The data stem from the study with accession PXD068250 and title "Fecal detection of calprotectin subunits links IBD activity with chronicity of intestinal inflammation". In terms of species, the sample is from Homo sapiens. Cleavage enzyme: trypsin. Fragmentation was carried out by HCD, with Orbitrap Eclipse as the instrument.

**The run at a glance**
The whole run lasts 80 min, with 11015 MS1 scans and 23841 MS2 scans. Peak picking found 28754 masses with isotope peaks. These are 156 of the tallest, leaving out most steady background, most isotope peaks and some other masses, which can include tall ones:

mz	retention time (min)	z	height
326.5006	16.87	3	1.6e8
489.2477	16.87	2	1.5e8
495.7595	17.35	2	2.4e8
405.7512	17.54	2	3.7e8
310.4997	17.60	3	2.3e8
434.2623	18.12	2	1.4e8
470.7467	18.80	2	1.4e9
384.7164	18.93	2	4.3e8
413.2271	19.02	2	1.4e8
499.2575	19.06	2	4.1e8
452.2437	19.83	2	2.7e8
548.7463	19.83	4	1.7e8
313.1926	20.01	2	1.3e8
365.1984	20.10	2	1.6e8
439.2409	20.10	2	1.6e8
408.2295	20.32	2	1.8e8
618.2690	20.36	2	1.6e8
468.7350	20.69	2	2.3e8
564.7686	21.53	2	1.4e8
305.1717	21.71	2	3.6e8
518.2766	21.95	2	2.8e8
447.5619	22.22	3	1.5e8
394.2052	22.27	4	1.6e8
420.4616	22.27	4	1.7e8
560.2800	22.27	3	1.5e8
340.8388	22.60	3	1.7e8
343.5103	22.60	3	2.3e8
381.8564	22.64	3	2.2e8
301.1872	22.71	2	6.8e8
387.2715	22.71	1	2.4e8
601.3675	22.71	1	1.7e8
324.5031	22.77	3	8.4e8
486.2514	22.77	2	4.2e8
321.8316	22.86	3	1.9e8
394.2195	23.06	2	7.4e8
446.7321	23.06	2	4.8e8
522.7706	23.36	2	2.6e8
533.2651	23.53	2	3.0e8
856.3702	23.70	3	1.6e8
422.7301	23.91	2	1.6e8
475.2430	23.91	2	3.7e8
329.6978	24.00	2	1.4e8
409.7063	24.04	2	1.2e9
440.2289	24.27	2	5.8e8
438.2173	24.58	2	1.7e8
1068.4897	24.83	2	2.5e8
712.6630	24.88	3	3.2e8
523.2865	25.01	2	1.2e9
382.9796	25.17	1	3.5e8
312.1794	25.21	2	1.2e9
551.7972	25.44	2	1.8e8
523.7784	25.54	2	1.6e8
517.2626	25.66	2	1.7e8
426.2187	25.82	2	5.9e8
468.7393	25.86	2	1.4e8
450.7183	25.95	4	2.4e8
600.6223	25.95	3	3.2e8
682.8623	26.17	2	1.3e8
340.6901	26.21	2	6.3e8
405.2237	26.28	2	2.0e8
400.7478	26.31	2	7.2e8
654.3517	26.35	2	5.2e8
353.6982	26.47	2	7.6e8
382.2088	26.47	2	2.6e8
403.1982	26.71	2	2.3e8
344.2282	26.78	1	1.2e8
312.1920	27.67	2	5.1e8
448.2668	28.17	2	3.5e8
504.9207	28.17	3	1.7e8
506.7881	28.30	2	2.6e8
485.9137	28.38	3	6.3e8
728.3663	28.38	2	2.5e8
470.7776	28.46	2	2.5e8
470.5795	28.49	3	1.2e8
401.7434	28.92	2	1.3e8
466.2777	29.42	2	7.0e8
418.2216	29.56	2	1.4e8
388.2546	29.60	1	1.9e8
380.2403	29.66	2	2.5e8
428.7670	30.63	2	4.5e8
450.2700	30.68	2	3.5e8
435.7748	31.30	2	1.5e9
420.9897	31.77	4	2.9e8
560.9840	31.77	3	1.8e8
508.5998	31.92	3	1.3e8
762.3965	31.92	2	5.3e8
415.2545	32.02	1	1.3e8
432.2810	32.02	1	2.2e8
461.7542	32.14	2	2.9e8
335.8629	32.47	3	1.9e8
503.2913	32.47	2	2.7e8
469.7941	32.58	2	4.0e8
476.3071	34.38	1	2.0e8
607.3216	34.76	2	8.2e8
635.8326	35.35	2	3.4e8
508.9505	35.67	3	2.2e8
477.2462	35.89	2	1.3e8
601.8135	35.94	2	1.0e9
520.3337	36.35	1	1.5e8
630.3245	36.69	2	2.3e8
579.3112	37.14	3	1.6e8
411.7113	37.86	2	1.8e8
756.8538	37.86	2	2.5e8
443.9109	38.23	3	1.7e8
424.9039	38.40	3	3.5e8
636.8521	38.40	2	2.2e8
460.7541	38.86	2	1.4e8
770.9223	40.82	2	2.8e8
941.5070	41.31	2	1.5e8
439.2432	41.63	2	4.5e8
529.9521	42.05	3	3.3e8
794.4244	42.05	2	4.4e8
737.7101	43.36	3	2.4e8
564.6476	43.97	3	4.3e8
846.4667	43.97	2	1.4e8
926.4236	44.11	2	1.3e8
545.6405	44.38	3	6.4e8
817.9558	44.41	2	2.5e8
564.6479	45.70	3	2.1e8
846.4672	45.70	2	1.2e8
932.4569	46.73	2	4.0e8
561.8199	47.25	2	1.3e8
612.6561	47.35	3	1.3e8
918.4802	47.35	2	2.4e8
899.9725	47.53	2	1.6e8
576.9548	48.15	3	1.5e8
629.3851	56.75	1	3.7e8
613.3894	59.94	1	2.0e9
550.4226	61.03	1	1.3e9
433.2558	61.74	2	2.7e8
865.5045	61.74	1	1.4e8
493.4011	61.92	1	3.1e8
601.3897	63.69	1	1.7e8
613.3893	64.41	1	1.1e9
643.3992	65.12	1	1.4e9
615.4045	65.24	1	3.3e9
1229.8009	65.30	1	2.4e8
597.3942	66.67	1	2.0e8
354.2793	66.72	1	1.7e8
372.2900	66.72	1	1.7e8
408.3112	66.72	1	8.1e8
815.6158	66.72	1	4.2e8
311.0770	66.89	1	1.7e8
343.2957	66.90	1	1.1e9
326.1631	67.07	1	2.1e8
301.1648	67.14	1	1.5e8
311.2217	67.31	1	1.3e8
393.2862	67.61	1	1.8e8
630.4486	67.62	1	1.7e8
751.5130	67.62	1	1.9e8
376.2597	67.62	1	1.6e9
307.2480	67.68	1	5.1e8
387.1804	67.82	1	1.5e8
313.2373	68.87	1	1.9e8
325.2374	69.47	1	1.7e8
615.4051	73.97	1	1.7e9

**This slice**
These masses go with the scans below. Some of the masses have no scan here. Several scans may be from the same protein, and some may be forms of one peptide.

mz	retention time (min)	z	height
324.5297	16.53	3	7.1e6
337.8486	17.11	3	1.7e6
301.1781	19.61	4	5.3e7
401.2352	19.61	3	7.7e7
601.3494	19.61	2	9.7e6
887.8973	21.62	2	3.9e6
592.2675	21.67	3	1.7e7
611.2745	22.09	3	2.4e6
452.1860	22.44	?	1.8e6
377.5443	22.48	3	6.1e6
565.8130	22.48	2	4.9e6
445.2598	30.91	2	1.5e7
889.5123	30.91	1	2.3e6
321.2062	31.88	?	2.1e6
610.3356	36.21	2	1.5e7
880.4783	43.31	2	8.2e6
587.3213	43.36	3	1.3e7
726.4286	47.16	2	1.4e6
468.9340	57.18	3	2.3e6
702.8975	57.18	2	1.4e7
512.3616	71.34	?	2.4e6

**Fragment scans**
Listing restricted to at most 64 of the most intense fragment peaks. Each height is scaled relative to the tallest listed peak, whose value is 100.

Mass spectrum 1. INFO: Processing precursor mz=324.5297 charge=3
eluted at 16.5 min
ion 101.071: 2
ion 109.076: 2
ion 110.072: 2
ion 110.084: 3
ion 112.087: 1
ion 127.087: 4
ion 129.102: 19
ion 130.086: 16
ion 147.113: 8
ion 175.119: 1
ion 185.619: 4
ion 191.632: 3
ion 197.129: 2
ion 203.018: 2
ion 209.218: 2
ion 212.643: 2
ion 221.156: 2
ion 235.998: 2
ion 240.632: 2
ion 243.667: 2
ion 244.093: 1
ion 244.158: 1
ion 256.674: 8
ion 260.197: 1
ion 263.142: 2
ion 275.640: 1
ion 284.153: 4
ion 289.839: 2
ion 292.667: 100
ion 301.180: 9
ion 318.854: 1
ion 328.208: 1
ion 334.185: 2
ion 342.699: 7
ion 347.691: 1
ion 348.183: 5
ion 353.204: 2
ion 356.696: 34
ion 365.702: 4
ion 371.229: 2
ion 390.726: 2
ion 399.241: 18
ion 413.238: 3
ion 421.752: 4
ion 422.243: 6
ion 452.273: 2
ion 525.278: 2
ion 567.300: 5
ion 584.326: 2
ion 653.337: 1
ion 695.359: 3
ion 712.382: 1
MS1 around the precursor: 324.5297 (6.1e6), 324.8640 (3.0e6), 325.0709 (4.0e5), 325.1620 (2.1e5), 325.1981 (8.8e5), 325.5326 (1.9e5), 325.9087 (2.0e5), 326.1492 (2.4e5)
Hits: {"(cam)-RRVDQLK": 0.70}
Annotated peaks: {"292.667": "b(4)++", "356.696": "b(5)++", "129.102": "y(1)-H2O", "130.086": "y(1)-NH3", "147.113": "y(1)", "348.183": "b(5)-NH3++", "567.300": "b(4)-NH3", "284.153": "b(4)-NH3++", "185.619": "b(2)++", "413.238": "b(6)++", "695.359": "b(5)-NH3", "584.326": "b(4)", "353.204": "b(2)-NH3", "101.071": "imm Q", "371.229": "y(3)-NH3", "452.273": "b(3)-NH3", "112.087": "imm R-NH3", "260.197": "y(2)", "347.691": "b(5)-H2O++", "712.382": "b(5)", "318.854": "prec-NH3+++", "244.093": "int(DQ)"}

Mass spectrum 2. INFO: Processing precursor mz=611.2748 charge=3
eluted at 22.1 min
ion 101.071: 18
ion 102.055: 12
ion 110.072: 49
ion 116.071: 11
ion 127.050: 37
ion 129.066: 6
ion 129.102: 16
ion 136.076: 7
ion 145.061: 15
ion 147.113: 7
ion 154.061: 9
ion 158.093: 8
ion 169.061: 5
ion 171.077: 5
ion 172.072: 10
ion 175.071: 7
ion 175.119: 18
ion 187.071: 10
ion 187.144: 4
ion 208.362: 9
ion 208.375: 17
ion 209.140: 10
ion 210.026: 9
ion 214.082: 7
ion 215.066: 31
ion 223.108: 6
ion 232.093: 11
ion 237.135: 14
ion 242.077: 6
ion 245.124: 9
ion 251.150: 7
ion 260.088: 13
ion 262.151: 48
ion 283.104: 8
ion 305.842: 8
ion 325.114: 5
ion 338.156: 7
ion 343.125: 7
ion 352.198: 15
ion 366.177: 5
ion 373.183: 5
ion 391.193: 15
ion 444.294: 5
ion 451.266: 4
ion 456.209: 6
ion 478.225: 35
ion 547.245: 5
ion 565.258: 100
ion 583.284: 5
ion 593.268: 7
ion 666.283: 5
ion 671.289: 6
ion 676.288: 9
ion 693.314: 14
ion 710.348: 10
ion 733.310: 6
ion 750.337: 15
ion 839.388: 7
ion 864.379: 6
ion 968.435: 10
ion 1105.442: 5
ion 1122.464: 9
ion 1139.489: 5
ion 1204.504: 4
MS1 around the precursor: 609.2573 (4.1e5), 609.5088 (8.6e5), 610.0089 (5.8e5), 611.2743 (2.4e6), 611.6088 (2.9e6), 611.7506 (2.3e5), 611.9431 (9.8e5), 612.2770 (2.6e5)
Hits: {"(cam)-DSTIHVEENGQSSESR": 0.70}
Annotated peaks: {"565.258": "y(5)", "110.072": "imm H", "262.151": "y(2)", "478.225": "y(4)", "175.119": "y(1)", "101.071": "imm Q", "750.337": "y(7)", "391.193": "y(3)", "352.198": "int(TIH)", "145.061": "a(1)", "237.135": "int(HV)", "693.314": "y(6)", "260.088": "b(2)", "102.055": "imm E", "232.093": "a(2)", "172.072": "int(NG)", "209.140": "int(HV-CO)", "710.348": "b(6)", "968.435": "b(8)", "245.124": "y(2)-NH3", "1122.464": "y(10)", "676.288": "y(6)-NH3", "158.093": "y(1)-NH3", "839.388": "b(7)", "593.268": "b(5)-H2O", "338.156": "y(6)-H2O++", "343.125": "b(3)-H2O", "251.150": "int(IH)", "175.071": "int(SS)", "733.310": "y(7)-NH3", "671.289": "y(12)-NH3++", "864.379": "y(8)", "456.209": "b(4)-H2O", "242.077": "b(2)-H2O", "1139.489": "b(10)", "1105.442": "y(10)-NH3", "547.245": "y(5)-H2O", "366.177": "int(HVE)", "373.183": "y(3)-H2O", "1204.504": "y(11)-NH3", "451.266": "int(TIHV)"}

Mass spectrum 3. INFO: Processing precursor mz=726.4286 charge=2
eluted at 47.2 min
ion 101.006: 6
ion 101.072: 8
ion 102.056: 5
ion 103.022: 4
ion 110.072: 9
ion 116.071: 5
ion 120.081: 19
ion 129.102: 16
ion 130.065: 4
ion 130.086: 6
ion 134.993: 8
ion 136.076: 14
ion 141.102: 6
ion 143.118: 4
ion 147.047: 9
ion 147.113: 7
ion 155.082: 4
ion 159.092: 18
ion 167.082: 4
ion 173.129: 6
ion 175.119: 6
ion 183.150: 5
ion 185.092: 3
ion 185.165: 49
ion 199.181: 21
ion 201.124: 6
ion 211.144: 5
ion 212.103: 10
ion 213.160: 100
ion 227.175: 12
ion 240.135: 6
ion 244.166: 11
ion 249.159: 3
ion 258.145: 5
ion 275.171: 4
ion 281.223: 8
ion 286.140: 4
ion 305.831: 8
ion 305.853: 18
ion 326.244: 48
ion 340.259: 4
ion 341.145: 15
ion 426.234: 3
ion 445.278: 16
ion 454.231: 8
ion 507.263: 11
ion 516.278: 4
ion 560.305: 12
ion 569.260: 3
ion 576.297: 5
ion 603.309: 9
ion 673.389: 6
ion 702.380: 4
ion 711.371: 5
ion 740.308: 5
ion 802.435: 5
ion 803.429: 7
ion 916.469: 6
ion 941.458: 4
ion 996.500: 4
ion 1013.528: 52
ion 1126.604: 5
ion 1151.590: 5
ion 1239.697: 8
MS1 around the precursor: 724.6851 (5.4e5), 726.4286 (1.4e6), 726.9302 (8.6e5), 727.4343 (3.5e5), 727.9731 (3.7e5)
Hits: {"IVLLPNEIDGLQK": 0.99}
Annotated peaks: {"213.160": "b(2)", "1013.528": "y(9)", "185.165": "a(2)", "326.244": "b(3)", "199.181": "int(LL-CO)", "445.278": "y(4)", "129.102": "y(1)-H2O", "341.145": "int(PNE)", "560.305": "y(5)", "227.175": "int(LL)", "507.263": "y(9)++", "212.103": "int(PN)", "1239.697": "y(11)", "454.231": "int(LPNE)", "101.072": "imm Q", "147.113": "y(1)", "673.389": "y(6)", "130.086": "y(1)-NH3", "916.469": "y(8)", "211.144": "int(LP)", "183.150": "int(LP-CO)", "102.056": "imm E", "1126.604": "y(10)", "802.435": "y(7)", "258.145": "y(2)-NH3", "286.140": "int(IDG)", "996.500": "y(9)-NH3", "275.171": "y(2)", "569.260": "int(PNEID)"}

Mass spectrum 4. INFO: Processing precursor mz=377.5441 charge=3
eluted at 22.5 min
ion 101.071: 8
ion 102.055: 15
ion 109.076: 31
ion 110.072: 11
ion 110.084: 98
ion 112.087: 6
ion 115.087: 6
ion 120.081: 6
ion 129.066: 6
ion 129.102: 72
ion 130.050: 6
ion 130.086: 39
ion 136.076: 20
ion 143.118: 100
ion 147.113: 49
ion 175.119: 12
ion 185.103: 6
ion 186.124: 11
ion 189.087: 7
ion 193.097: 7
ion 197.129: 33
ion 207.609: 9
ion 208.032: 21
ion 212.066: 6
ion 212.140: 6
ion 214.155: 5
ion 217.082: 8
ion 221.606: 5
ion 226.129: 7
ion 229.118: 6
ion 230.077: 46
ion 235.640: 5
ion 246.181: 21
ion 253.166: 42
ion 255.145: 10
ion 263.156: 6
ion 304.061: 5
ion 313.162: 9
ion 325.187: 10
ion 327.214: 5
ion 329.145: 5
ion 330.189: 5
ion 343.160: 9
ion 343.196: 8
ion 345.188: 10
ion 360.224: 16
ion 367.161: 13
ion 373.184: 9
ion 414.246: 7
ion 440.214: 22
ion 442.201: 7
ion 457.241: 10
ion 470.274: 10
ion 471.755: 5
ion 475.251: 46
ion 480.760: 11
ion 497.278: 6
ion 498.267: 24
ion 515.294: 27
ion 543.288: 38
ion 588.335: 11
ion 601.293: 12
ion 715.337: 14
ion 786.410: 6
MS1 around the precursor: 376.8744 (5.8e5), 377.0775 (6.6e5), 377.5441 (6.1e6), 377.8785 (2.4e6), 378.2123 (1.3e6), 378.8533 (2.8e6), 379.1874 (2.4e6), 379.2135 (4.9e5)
Hits: {"(cam)-LRSEIDNVK": 0.90}
Annotated peaks: {"143.118": "a(1)", "129.102": "y(1)-H2O", "147.113": "y(1)", "475.251": "y(4)", "130.086": "y(1)-NH3", "543.288": "b(4)", "515.294": "a(4)", "246.181": "y(2)", "360.224": "y(3)", "102.055": "imm E", "588.335": "y(5)", "480.760": "y(8)++", "457.241": "y(4)-H2O", "343.160": "int(IDN)", "373.184": "int(RSE)", "343.196": "y(3)-NH3", "414.246": "b(3)", "112.087": "imm R-NH3", "327.214": "b(2)", "471.755": "y(8)-H2O++", "329.145": "int(DNV)"}

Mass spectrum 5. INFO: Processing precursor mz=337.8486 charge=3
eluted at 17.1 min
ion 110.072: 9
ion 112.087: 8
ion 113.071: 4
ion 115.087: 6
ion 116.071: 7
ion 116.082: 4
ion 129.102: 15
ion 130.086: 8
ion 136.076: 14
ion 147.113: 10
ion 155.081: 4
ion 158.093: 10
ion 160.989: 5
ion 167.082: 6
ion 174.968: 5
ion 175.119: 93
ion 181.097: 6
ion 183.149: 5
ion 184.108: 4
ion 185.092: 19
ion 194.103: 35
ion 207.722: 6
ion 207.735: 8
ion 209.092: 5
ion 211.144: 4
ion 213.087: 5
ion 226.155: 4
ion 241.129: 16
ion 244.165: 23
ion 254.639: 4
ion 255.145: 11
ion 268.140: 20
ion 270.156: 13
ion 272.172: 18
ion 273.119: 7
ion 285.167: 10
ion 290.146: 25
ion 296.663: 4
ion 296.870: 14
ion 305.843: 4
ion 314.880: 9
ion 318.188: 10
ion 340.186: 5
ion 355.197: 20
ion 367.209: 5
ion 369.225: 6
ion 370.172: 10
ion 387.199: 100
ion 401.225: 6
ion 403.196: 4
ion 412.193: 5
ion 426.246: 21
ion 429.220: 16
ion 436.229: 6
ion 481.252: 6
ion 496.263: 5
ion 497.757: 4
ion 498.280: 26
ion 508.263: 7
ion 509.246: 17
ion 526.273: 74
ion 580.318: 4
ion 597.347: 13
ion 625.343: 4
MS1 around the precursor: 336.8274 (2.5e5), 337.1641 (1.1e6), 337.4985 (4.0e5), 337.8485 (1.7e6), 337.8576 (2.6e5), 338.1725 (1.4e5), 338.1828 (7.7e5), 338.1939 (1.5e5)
Hits: {"QRPSGVPDR": 0.98}
Annotated peaks: {"387.199": "y(3)", "175.119": "y(1)", "526.273": "b(5)", "194.103": "y(3)++", "498.280": "a(5)", "290.146": "y(2)", "268.140": "b(2)-NH3", "185.092": "int(PS)", "509.246": "b(5)-NH3", "597.347": "a(6)", "285.167": "b(2)", "158.093": "y(1)-NH3", "370.172": "y(3)-NH3", "112.087": "imm R-NH3", "508.263": "b(5)-H2O", "273.119": "y(2)-NH3", "167.082": "int(PS-H2O)", "213.087": "int(PD)", "625.343": "b(6)"}

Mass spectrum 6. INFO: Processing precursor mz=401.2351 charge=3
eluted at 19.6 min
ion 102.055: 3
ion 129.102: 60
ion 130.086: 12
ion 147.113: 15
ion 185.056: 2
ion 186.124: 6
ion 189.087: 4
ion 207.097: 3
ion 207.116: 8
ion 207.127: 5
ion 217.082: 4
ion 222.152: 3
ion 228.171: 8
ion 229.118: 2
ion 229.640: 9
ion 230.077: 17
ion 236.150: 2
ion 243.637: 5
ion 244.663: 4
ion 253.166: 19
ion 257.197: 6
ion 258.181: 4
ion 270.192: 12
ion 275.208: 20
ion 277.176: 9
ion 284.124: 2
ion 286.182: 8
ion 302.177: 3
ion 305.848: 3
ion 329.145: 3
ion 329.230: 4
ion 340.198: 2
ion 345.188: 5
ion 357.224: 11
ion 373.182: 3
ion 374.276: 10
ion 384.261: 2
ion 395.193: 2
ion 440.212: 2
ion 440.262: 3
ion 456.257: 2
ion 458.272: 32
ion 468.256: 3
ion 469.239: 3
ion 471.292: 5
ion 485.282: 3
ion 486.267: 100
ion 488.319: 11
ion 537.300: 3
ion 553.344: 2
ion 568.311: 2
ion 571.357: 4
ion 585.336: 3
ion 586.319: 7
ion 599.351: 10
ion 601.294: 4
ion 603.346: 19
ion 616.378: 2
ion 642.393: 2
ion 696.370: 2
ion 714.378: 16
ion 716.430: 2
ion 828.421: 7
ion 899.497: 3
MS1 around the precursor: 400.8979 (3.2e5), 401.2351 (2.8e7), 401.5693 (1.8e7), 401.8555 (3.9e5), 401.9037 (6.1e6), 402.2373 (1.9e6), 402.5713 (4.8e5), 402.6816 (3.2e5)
Hits: {"LRSEIDNVKK": 0.99}
Annotated peaks: {"486.267": "b(4)", "129.102": "y(1)-H2O", "458.272": "a(4)", "275.208": "y(2)", "253.166": "b(2)-NH3", "603.346": "y(5)", "230.077": "int(DN)", "714.378": "b(6)", "147.113": "y(1)", "270.192": "b(2)", "130.086": "y(1)-NH3", "488.319": "y(4)", "357.224": "b(3)", "374.276": "y(3)", "599.351": "b(5)", "228.171": "int(VK)", "828.421": "b(7)", "586.319": "y(5)-NH3", "257.197": "y(2)-H2O", "471.292": "y(4)-NH3", "243.637": "b(4)++", "244.663": "y(4)++", "189.087": "int(SE-CO)", "329.230": "a(3)", "217.082": "int(SE)", "258.181": "y(2)-NH3", "571.357": "a(5)", "102.055": "imm E", "329.145": "int(DNV)", "373.182": "int(RSE)", "585.336": "y(5)-H2O", "469.239": "b(4)-NH3", "468.256": "b(4)-H2O", "302.177": "y(5)++", "236.150": "y(4)-NH3++", "229.118": "int(ID)", "696.370": "b(6)-H2O", "340.198": "b(3)-NH3", "716.430": "y(6)"}

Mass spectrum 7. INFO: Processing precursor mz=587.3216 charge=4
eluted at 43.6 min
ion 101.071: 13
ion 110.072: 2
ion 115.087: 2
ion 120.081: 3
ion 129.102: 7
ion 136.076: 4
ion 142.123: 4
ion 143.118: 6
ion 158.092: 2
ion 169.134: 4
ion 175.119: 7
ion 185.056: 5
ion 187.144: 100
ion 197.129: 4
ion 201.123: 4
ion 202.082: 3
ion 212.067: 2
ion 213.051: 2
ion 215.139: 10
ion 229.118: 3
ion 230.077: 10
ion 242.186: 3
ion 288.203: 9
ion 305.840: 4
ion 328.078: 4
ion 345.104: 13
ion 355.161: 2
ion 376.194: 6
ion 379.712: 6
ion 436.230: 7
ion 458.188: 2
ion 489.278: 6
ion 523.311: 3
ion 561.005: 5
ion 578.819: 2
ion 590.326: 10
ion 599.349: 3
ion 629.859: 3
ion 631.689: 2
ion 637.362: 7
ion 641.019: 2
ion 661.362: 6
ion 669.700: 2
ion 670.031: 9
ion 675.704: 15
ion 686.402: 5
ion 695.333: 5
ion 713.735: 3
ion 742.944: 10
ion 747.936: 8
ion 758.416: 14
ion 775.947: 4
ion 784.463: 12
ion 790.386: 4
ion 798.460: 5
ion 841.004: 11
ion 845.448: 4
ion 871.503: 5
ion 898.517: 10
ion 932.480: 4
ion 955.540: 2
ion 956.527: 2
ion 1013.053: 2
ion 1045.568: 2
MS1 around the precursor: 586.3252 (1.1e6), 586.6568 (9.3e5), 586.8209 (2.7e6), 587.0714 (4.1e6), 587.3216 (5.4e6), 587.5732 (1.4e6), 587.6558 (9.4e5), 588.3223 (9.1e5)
Hits: not identified

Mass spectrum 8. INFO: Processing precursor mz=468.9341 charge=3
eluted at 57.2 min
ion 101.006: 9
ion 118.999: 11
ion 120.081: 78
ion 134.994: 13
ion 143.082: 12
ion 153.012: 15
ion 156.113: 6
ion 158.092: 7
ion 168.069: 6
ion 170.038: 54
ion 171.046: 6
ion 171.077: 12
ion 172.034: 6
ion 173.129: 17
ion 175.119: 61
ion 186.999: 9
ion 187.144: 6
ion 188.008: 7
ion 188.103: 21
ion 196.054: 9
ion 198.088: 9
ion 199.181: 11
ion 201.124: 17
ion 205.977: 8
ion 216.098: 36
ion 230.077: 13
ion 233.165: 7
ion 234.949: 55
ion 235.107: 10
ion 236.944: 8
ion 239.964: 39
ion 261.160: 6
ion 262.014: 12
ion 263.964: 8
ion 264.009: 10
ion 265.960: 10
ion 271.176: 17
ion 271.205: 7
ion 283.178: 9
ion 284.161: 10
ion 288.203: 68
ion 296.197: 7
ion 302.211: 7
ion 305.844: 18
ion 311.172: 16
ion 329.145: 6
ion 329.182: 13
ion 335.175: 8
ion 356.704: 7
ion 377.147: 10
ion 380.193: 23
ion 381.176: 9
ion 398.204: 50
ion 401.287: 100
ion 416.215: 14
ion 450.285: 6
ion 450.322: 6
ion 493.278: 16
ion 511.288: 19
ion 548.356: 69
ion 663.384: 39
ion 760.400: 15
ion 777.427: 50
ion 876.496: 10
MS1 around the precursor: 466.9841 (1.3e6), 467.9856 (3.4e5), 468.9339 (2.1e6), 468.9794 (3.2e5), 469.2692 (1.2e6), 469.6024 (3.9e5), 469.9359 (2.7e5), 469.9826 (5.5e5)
Hits: {"NTLSLVNDFIIR": 0.99}
Annotated peaks: {"401.287": "y(3)", "120.081": "imm F", "548.356": "y(4)", "288.203": "y(2)", "175.119": "y(1)", "398.204": "b(4)-H2O", "777.427": "y(6)", "663.384": "y(5)", "216.098": "b(2)", "188.103": "a(2)", "511.288": "b(5)-H2O", "201.124": "int(LS)", "173.129": "int(LS-CO)", "271.176": "y(2)-NH3", "311.172": "b(3)-H2O", "760.400": "y(6)-NH3", "416.215": "b(4)", "329.182": "b(3)", "230.077": "int(ND)", "876.496": "y(7)", "377.147": "int(NDF)", "198.088": "b(2)-H2O", "158.092": "y(1)-NH3", "233.165": "int(FI-CO)", "329.145": "int(VND)", "261.160": "int(FI)"}

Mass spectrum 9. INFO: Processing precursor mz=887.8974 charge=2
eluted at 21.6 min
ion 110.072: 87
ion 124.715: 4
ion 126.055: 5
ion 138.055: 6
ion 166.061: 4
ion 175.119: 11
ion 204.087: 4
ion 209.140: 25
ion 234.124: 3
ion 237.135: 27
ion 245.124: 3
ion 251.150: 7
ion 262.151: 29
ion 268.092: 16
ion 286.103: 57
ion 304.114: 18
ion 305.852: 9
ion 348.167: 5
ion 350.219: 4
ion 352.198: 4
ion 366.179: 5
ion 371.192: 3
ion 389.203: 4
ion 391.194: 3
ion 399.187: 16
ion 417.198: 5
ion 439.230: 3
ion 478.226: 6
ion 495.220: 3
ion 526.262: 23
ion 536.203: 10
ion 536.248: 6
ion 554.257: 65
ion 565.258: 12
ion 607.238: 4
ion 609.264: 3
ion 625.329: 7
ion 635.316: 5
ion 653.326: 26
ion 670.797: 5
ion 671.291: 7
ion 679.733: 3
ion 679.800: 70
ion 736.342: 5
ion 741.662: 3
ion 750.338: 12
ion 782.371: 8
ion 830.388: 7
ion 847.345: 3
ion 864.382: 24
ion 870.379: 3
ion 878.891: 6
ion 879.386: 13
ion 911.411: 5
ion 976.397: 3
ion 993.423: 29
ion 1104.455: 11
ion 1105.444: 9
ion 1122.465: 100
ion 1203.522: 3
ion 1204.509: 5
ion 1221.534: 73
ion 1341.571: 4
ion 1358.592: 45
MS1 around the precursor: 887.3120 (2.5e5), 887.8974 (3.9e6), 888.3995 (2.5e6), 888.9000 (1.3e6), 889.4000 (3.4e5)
Hits: {"DSTIHVEENGQSSESR": 0.99}
Annotated peaks: {"1122.465": "y(10)", "110.072": "imm H", "1221.534": "y(11)", "679.800": "y(12)++", "554.257": "b(5)", "286.103": "b(3)-H2O", "1358.592": "y(12)", "262.151": "y(2)", "993.423": "y(9)", "237.135": "int(HV)", "653.326": "b(6)", "209.140": "int(HV-CO)", "864.382": "y(8)", "526.262": "a(5)", "304.114": "b(3)", "399.187": "b(4)-H2O", "879.386": "prec-NH3++", "750.338": "y(7)", "565.258": "y(5)", "1104.455": "y(10)-H2O", "175.119": "y(1)", "1105.444": "y(10)-NH3", "782.371": "b(7)", "830.388": "y(15)++", "625.329": "a(6)", "671.291": "y(12)-NH3++", "251.150": "int(IH)", "878.891": "prec-H2O++", "536.248": "b(5)-H2O", "478.226": "y(4)", "911.411": "b(8)", "348.167": "int(HVE-H2O)", "417.198": "b(4)", "670.797": "y(12)-H2O++", "635.316": "b(6)-H2O", "1204.509": "y(11)-NH3", "736.342": "y(13)++", "366.179": "int(HVE)", "350.219": "int(IHV)", "389.203": "a(4)", "1341.571": "y(12)-NH3", "352.198": "int(TIH)", "245.124": "y(2)-NH3", "391.194": "y(3)", "1203.522": "y(11)-H2O", "439.230": "int(STIH)", "495.220": "int(HVEE)", "976.397": "y(9)-NH3"}

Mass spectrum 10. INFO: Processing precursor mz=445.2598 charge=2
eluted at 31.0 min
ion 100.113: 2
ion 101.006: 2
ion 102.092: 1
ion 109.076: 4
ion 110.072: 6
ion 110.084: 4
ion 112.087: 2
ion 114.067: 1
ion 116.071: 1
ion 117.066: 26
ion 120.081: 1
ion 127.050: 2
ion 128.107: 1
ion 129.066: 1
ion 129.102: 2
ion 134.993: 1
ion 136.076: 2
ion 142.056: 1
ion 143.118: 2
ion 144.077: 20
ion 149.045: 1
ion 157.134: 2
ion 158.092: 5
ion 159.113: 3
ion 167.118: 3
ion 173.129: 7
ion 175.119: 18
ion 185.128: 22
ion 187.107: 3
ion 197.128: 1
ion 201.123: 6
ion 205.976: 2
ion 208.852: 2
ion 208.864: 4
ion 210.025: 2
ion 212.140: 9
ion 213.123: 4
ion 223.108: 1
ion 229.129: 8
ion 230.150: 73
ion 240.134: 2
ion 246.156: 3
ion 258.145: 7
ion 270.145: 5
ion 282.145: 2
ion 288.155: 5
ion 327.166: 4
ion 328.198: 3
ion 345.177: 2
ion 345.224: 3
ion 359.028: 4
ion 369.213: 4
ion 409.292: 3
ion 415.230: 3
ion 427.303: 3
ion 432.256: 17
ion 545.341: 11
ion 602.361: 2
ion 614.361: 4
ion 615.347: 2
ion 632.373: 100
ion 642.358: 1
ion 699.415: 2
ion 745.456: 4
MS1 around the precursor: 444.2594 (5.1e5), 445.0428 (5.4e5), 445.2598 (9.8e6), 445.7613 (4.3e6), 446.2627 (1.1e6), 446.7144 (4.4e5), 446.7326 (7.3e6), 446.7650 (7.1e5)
Hits: {"(cam)-SISISVAR": 0.85}
Annotated peaks: {"632.373": "y(6)", "230.150": "a(2)", "117.066": "a(1)", "175.119": "y(1)", "432.256": "y(4)", "545.341": "y(5)", "229.129": "y(2)-NH3", "258.145": "b(2)", "173.129": "int(IS-CO)", "201.123": "int(IS)", "158.092": "y(1)-NH3", "288.155": "int(SIS)", "270.145": "int(SIS-H2O)", "745.456": "y(7)", "327.166": "b(3)-H2O", "614.361": "y(6)-H2O", "415.230": "y(4)-NH3", "187.107": "int(SV)", "345.224": "y(3)", "328.198": "y(3)-NH3", "159.113": "int(SV-CO)", "246.156": "y(2)", "240.134": "b(2)-H2O", "345.177": "b(3)", "615.347": "y(6)-NH3", "112.087": "imm R-NH3"}

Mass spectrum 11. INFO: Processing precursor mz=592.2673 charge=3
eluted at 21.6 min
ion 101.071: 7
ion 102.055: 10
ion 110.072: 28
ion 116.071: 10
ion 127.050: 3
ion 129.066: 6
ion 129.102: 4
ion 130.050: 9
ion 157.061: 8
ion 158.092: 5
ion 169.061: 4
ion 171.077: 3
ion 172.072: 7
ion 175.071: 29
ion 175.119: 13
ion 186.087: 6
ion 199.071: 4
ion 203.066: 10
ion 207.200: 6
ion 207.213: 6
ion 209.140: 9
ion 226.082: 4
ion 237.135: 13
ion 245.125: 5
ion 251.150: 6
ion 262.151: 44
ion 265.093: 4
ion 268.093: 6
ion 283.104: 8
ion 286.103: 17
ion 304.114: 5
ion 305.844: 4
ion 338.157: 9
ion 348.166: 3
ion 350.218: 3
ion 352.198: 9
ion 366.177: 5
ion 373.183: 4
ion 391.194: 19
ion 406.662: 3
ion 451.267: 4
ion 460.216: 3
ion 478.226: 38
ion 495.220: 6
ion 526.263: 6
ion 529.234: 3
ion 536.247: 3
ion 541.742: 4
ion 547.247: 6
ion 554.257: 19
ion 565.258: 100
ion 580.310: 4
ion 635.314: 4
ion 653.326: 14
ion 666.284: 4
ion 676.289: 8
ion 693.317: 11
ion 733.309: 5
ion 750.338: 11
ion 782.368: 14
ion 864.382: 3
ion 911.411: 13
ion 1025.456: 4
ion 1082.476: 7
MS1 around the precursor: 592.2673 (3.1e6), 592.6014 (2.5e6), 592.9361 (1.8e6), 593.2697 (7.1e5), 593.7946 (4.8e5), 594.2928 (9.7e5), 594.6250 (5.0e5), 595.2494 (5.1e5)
Same neutral mass as scan 9, in a different charge state and at about the same time. The peaks in common include that scan's b(8), y(1), y(2), y(3), y(4), y(5), y(7) and y(8).
Hits: {"DSTIHVEENGQSSESR": 0.99}
Annotated peaks: {"565.258": "y(5)", "262.151": "y(2)", "478.226": "y(4)", "175.071": "a(2)", "110.072": "imm H", "554.257": "b(5)", "391.194": "y(3)", "286.103": "b(3)-H2O", "653.326": "b(6)", "782.368": "b(7)", "175.119": "y(1)", "911.411": "b(8)", "237.135": "int(HV)", "750.338": "y(7)", "693.317": "y(6)", "102.055": "imm E", "203.066": "b(2)", "209.140": "int(HV-CO)", "352.198": "int(TIH)", "338.157": "y(6)-H2O++", "676.289": "y(6)-NH3", "1082.476": "b(10)", "101.071": "imm Q", "172.072": "int(NG)", "186.087": "int(GQ)", "547.247": "y(5)-H2O", "251.150": "int(IH)", "526.263": "a(5)", "495.220": "int(HVEE)", "366.177": "int(HVE)", "245.125": "y(2)-NH3", "304.114": "b(3)", "158.092": "y(1)-NH3", "733.309": "y(7)-NH3", "451.267": "int(TIHV)", "1025.456": "b(9)", "635.314": "b(6)-H2O", "541.742": "b(10)++", "373.183": "y(3)-H2O", "348.166": "int(HVE-H2O)", "460.216": "y(4)-H2O", "350.218": "int(IHV)", "864.382": "y(8)", "536.247": "b(5)-H2O"}

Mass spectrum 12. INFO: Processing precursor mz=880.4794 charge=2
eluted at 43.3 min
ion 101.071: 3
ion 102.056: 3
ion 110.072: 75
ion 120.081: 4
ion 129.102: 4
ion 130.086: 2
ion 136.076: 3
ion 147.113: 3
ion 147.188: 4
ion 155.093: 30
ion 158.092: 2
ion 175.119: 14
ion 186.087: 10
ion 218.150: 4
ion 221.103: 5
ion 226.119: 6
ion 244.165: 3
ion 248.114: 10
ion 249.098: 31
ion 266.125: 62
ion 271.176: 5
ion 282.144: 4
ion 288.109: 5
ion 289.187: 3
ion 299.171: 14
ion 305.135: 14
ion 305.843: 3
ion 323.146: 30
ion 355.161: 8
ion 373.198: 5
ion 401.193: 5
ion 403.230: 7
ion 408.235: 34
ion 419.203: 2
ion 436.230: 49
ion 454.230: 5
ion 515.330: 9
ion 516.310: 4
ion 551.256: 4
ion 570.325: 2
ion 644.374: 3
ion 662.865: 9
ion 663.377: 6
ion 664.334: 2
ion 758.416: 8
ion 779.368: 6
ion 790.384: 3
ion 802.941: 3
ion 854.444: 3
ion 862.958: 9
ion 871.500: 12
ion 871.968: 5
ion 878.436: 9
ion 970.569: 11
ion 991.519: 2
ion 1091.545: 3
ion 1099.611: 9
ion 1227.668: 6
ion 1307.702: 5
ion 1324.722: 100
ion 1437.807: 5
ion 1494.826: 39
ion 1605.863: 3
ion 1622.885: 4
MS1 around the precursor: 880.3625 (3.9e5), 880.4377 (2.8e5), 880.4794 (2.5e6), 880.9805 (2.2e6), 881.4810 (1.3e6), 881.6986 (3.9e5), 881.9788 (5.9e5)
Hits: {"HQGLPQEVLNENLLR": 0.99}
Annotated peaks: {"1324.722": "y(11)", "110.072": "imm H", "266.125": "b(2)", "436.230": "b(4)", "1494.826": "y(13)", "408.235": "a(4)", "249.098": "b(2)-NH3", "323.146": "b(3)", "299.171": "int(QGL)", "175.119": "y(1)", "305.135": "b(3)-H2O", "871.500": "y(7)", "970.569": "y(8)", "248.114": "b(2)-H2O", "186.087": "int(QG)", "1099.611": "y(9)", "515.330": "y(4)", "662.865": "y(11)++", "758.416": "y(6)", "355.161": "int(PQE)", "226.119": "int(PQ)", "1227.668": "y(10)", "271.176": "y(2)-NH3", "1437.807": "y(12)", "1307.702": "y(11)-NH3", "871.968": "prec-NH3++", "454.230": "int(PQEV)", "1622.885": "y(14)", "102.056": "imm E", "101.071": "imm Q", "802.941": "y(14)-H2O++", "644.374": "y(5)", "790.384": "b(7)", "1605.863": "y(14)-NH3", "158.092": "y(1)-NH3", "419.203": "b(4)-NH3"}

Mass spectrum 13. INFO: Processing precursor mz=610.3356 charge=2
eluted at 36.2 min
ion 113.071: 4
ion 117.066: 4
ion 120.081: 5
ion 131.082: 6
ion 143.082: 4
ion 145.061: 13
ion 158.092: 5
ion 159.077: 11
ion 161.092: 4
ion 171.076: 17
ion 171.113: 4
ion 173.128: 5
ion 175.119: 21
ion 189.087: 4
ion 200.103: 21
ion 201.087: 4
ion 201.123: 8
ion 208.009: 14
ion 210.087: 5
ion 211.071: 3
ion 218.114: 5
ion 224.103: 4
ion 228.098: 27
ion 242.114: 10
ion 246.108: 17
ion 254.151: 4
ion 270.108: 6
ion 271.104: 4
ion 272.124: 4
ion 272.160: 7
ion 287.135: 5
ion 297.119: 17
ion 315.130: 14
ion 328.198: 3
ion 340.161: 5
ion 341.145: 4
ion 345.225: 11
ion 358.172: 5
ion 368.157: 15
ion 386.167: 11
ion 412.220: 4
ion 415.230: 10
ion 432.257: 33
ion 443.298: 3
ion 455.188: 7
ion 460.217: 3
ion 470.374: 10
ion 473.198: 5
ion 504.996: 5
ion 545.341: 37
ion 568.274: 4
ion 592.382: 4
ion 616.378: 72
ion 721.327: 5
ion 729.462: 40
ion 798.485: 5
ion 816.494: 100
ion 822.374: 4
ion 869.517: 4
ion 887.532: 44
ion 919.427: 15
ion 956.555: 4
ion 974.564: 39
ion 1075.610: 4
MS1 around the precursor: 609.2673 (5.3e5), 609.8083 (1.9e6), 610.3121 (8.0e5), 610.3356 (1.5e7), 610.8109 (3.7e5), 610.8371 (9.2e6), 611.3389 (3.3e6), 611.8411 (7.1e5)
Hits: {"SGTSASLAISGLR": 0.99}
Annotated peaks: {"816.494": "y(8)", "616.378": "y(6)", "887.532": "y(9)", "729.462": "y(7)", "974.564": "y(10)", "545.341": "y(5)", "432.257": "y(4)", "228.098": "b(3)-H2O", "175.119": "y(1)", "246.108": "b(3)", "171.076": "int(TS-H2O)", "315.130": "b(4)-H2O", "145.061": "b(2)", "159.077": "int(GT)", "386.167": "b(5)-H2O", "345.225": "y(3)", "415.230": "y(4)-NH3", "201.123": "int(SL)", "272.160": "int(ASL)", "131.082": "int(GT-CO)", "218.114": "a(3)", "798.485": "y(8)-H2O", "173.128": "int(SL-CO)", "158.092": "y(1)-NH3", "473.198": "b(6)-H2O", "189.087": "int(TS)", "956.555": "y(10)-H2O", "117.066": "a(2)", "1075.610": "y(11)", "171.113": "int(GL)", "254.151": "int(ASL-H2O)", "161.092": "int(TS-CO)", "869.517": "y(9)-H2O", "328.198": "y(3)-NH3"}

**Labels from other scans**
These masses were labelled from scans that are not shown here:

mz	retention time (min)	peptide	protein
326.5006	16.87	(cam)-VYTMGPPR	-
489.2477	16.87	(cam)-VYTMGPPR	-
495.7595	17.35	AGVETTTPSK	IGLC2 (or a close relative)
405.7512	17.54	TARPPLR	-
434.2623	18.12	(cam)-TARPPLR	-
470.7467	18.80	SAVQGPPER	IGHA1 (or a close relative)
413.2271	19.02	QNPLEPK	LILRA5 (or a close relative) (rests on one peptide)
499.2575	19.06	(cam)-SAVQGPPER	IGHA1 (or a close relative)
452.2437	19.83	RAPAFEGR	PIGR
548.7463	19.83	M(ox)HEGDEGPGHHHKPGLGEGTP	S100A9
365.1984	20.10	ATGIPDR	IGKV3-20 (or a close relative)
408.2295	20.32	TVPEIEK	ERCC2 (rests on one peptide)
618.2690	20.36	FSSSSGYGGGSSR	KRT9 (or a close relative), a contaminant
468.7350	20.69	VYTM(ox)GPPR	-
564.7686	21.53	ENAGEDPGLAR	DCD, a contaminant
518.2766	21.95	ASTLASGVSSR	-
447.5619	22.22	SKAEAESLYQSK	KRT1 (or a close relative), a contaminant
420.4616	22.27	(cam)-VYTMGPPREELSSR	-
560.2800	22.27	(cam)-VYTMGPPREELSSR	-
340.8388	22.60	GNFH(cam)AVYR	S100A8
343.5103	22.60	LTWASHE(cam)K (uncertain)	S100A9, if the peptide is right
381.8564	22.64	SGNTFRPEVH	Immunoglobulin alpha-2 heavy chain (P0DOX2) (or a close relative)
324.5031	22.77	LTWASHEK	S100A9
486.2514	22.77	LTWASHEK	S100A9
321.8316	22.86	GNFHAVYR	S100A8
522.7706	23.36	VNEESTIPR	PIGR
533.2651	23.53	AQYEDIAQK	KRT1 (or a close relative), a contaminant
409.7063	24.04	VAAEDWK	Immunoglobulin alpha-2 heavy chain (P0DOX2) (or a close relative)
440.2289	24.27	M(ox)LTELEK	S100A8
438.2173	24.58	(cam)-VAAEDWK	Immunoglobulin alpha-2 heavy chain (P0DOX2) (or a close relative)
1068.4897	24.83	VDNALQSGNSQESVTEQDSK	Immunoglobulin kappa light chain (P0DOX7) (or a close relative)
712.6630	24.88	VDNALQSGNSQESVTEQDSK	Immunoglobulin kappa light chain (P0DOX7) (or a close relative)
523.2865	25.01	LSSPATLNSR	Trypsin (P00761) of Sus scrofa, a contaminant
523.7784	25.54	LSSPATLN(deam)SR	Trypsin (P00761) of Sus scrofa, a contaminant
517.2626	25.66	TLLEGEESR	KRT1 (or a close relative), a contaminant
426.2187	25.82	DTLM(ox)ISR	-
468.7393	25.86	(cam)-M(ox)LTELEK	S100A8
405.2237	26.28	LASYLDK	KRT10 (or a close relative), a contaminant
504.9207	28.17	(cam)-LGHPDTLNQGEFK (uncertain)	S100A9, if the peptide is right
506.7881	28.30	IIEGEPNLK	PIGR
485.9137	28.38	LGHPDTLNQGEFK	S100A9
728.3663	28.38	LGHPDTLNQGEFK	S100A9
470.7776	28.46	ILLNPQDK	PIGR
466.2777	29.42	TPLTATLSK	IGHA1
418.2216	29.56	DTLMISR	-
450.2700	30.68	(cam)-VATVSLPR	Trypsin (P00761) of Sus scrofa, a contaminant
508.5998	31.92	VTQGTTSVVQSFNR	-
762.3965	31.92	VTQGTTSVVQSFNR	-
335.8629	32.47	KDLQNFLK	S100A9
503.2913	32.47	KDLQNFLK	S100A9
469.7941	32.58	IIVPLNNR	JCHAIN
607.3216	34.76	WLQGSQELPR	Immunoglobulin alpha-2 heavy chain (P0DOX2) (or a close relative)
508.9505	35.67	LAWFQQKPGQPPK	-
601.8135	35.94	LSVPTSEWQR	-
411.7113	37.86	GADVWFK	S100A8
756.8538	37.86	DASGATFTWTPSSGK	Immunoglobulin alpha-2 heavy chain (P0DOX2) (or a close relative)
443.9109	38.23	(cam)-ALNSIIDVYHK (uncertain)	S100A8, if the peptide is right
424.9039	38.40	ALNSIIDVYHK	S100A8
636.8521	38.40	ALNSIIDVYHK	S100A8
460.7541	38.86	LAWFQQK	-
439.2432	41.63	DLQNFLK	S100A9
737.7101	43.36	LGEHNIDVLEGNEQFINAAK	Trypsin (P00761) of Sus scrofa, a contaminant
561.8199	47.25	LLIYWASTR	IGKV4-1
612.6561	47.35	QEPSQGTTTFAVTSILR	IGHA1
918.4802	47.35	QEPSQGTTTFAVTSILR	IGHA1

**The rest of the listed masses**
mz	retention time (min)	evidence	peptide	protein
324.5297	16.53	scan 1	(cam)-RRVDQLK (uncertain)	KRT1 (or a close relative), a contaminant, if the peptide is right
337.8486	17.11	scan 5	QRPSGVPDR	IGLV1-47 (or a close relative)
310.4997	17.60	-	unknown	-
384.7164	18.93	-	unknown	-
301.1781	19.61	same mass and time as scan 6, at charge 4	LRSEIDNVKK	KRT1 (or a close relative), a contaminant
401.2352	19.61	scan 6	LRSEIDNVKK	KRT1 (or a close relative), a contaminant
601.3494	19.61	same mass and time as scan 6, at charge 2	LRSEIDNVKK	KRT1 (or a close relative), a contaminant
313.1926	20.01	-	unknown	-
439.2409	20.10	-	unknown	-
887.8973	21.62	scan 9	DSTIHVEENGQSSESR	GP2
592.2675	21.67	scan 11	DSTIHVEENGQSSESR	GP2
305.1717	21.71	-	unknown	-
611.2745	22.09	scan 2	(cam)-DSTIHVEENGQSSESR (uncertain)	GP2, if the peptide is right
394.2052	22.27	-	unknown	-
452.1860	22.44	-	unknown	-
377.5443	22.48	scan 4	(cam)-LRSEIDNVK	KRT1 (or a close relative), a contaminant
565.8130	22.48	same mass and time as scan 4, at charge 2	(cam)-LRSEIDNVK	KRT1 (or a close relative), a contaminant
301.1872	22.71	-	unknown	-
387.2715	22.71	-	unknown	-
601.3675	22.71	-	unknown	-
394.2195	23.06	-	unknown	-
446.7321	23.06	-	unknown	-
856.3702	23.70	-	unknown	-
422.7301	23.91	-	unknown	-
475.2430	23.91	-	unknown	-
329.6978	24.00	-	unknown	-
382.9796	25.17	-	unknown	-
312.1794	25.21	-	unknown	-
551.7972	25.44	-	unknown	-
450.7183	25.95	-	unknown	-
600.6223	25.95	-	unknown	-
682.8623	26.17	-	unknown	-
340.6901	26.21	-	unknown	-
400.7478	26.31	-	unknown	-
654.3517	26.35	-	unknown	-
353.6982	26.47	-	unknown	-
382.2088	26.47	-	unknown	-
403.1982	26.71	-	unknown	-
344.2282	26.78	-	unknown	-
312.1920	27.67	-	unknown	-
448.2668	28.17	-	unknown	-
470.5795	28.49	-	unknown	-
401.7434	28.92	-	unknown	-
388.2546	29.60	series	likely an ethoxylated polymer, one of a series 44.026 Da apart in neutral mass	-
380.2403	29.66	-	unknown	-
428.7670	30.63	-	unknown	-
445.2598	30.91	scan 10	(cam)-SISISVAR	KRT1 (or a close relative), a contaminant
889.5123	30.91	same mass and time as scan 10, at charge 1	(cam)-SISISVAR	KRT1 (or a close relative), a contaminant
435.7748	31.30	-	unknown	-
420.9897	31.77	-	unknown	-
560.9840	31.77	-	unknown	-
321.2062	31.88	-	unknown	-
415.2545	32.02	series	likely an ethoxylated polymer, one of a series 44.026 Da apart in neutral mass	-
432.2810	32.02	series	likely an ethoxylated polymer, one of a series 44.026 Da apart in neutral mass	-
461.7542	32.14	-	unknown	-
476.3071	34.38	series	likely an ethoxylated polymer, one of a series 44.026 Da apart in neutral mass	-
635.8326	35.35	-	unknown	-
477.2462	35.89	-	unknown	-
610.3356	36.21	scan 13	SGTSASLAISGLR	IGLV1-47
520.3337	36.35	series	likely an ethoxylated polymer, one of a series 44.026 Da apart in neutral mass	-
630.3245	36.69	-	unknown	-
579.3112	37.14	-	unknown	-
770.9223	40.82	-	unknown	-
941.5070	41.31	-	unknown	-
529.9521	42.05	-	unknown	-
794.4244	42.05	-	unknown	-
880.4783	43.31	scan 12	HQGLPQEVLNENLLR	CSN1S1 of Bos taurus, a contaminant
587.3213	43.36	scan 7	unknown	-
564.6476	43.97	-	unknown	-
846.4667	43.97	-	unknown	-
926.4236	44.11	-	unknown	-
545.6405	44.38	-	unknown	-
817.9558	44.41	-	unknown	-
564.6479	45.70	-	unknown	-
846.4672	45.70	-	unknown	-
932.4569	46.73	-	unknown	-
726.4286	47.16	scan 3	IVLLPNEIDGLQK	SERPINB3 (or a close relative)
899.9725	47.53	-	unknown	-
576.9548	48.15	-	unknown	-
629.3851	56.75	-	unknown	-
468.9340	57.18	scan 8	NTLSLVNDFIIR	GP2
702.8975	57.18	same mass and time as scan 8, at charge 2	NTLSLVNDFIIR	GP2
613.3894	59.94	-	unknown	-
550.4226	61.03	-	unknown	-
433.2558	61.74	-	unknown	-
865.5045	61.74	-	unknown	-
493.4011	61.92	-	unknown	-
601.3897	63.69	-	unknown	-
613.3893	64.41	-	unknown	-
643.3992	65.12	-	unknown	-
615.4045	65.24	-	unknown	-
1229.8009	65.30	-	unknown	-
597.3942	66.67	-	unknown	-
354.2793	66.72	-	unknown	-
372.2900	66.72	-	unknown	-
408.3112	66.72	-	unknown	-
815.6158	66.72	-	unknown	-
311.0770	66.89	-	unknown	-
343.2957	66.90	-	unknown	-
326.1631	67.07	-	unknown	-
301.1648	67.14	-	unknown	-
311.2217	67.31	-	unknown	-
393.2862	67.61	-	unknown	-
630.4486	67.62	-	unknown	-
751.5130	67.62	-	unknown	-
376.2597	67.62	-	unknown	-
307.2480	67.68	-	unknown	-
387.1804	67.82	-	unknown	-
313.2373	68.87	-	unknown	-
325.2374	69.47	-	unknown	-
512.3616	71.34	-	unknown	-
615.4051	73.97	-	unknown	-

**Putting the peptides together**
- Scans 4, 6 and 10: 3 peptides of Keratin, type II cytoskeletal 1 (KRT1, P04264), a common contaminant. These scans cover residues 75-82 and 408-417 of its 644 residues. Scan 1 may belong here too.
- Scans 5 and 13: 2 peptides of Immunoglobulin lambda variable 1-47 (IGLV1-47, P01700). These scans cover residues 73-81 and 87-99 of its 117 residues. 1 of the peptides could also come from a close relative.
- Scans 8, 9 and 11: 2 peptides of Pancreatic secretory granule membrane major glycoprotein GP2 (GP2, P55259). These scans cover residues 299-310 and 427-442 of its 537 residues. Scan 2 may belong here too.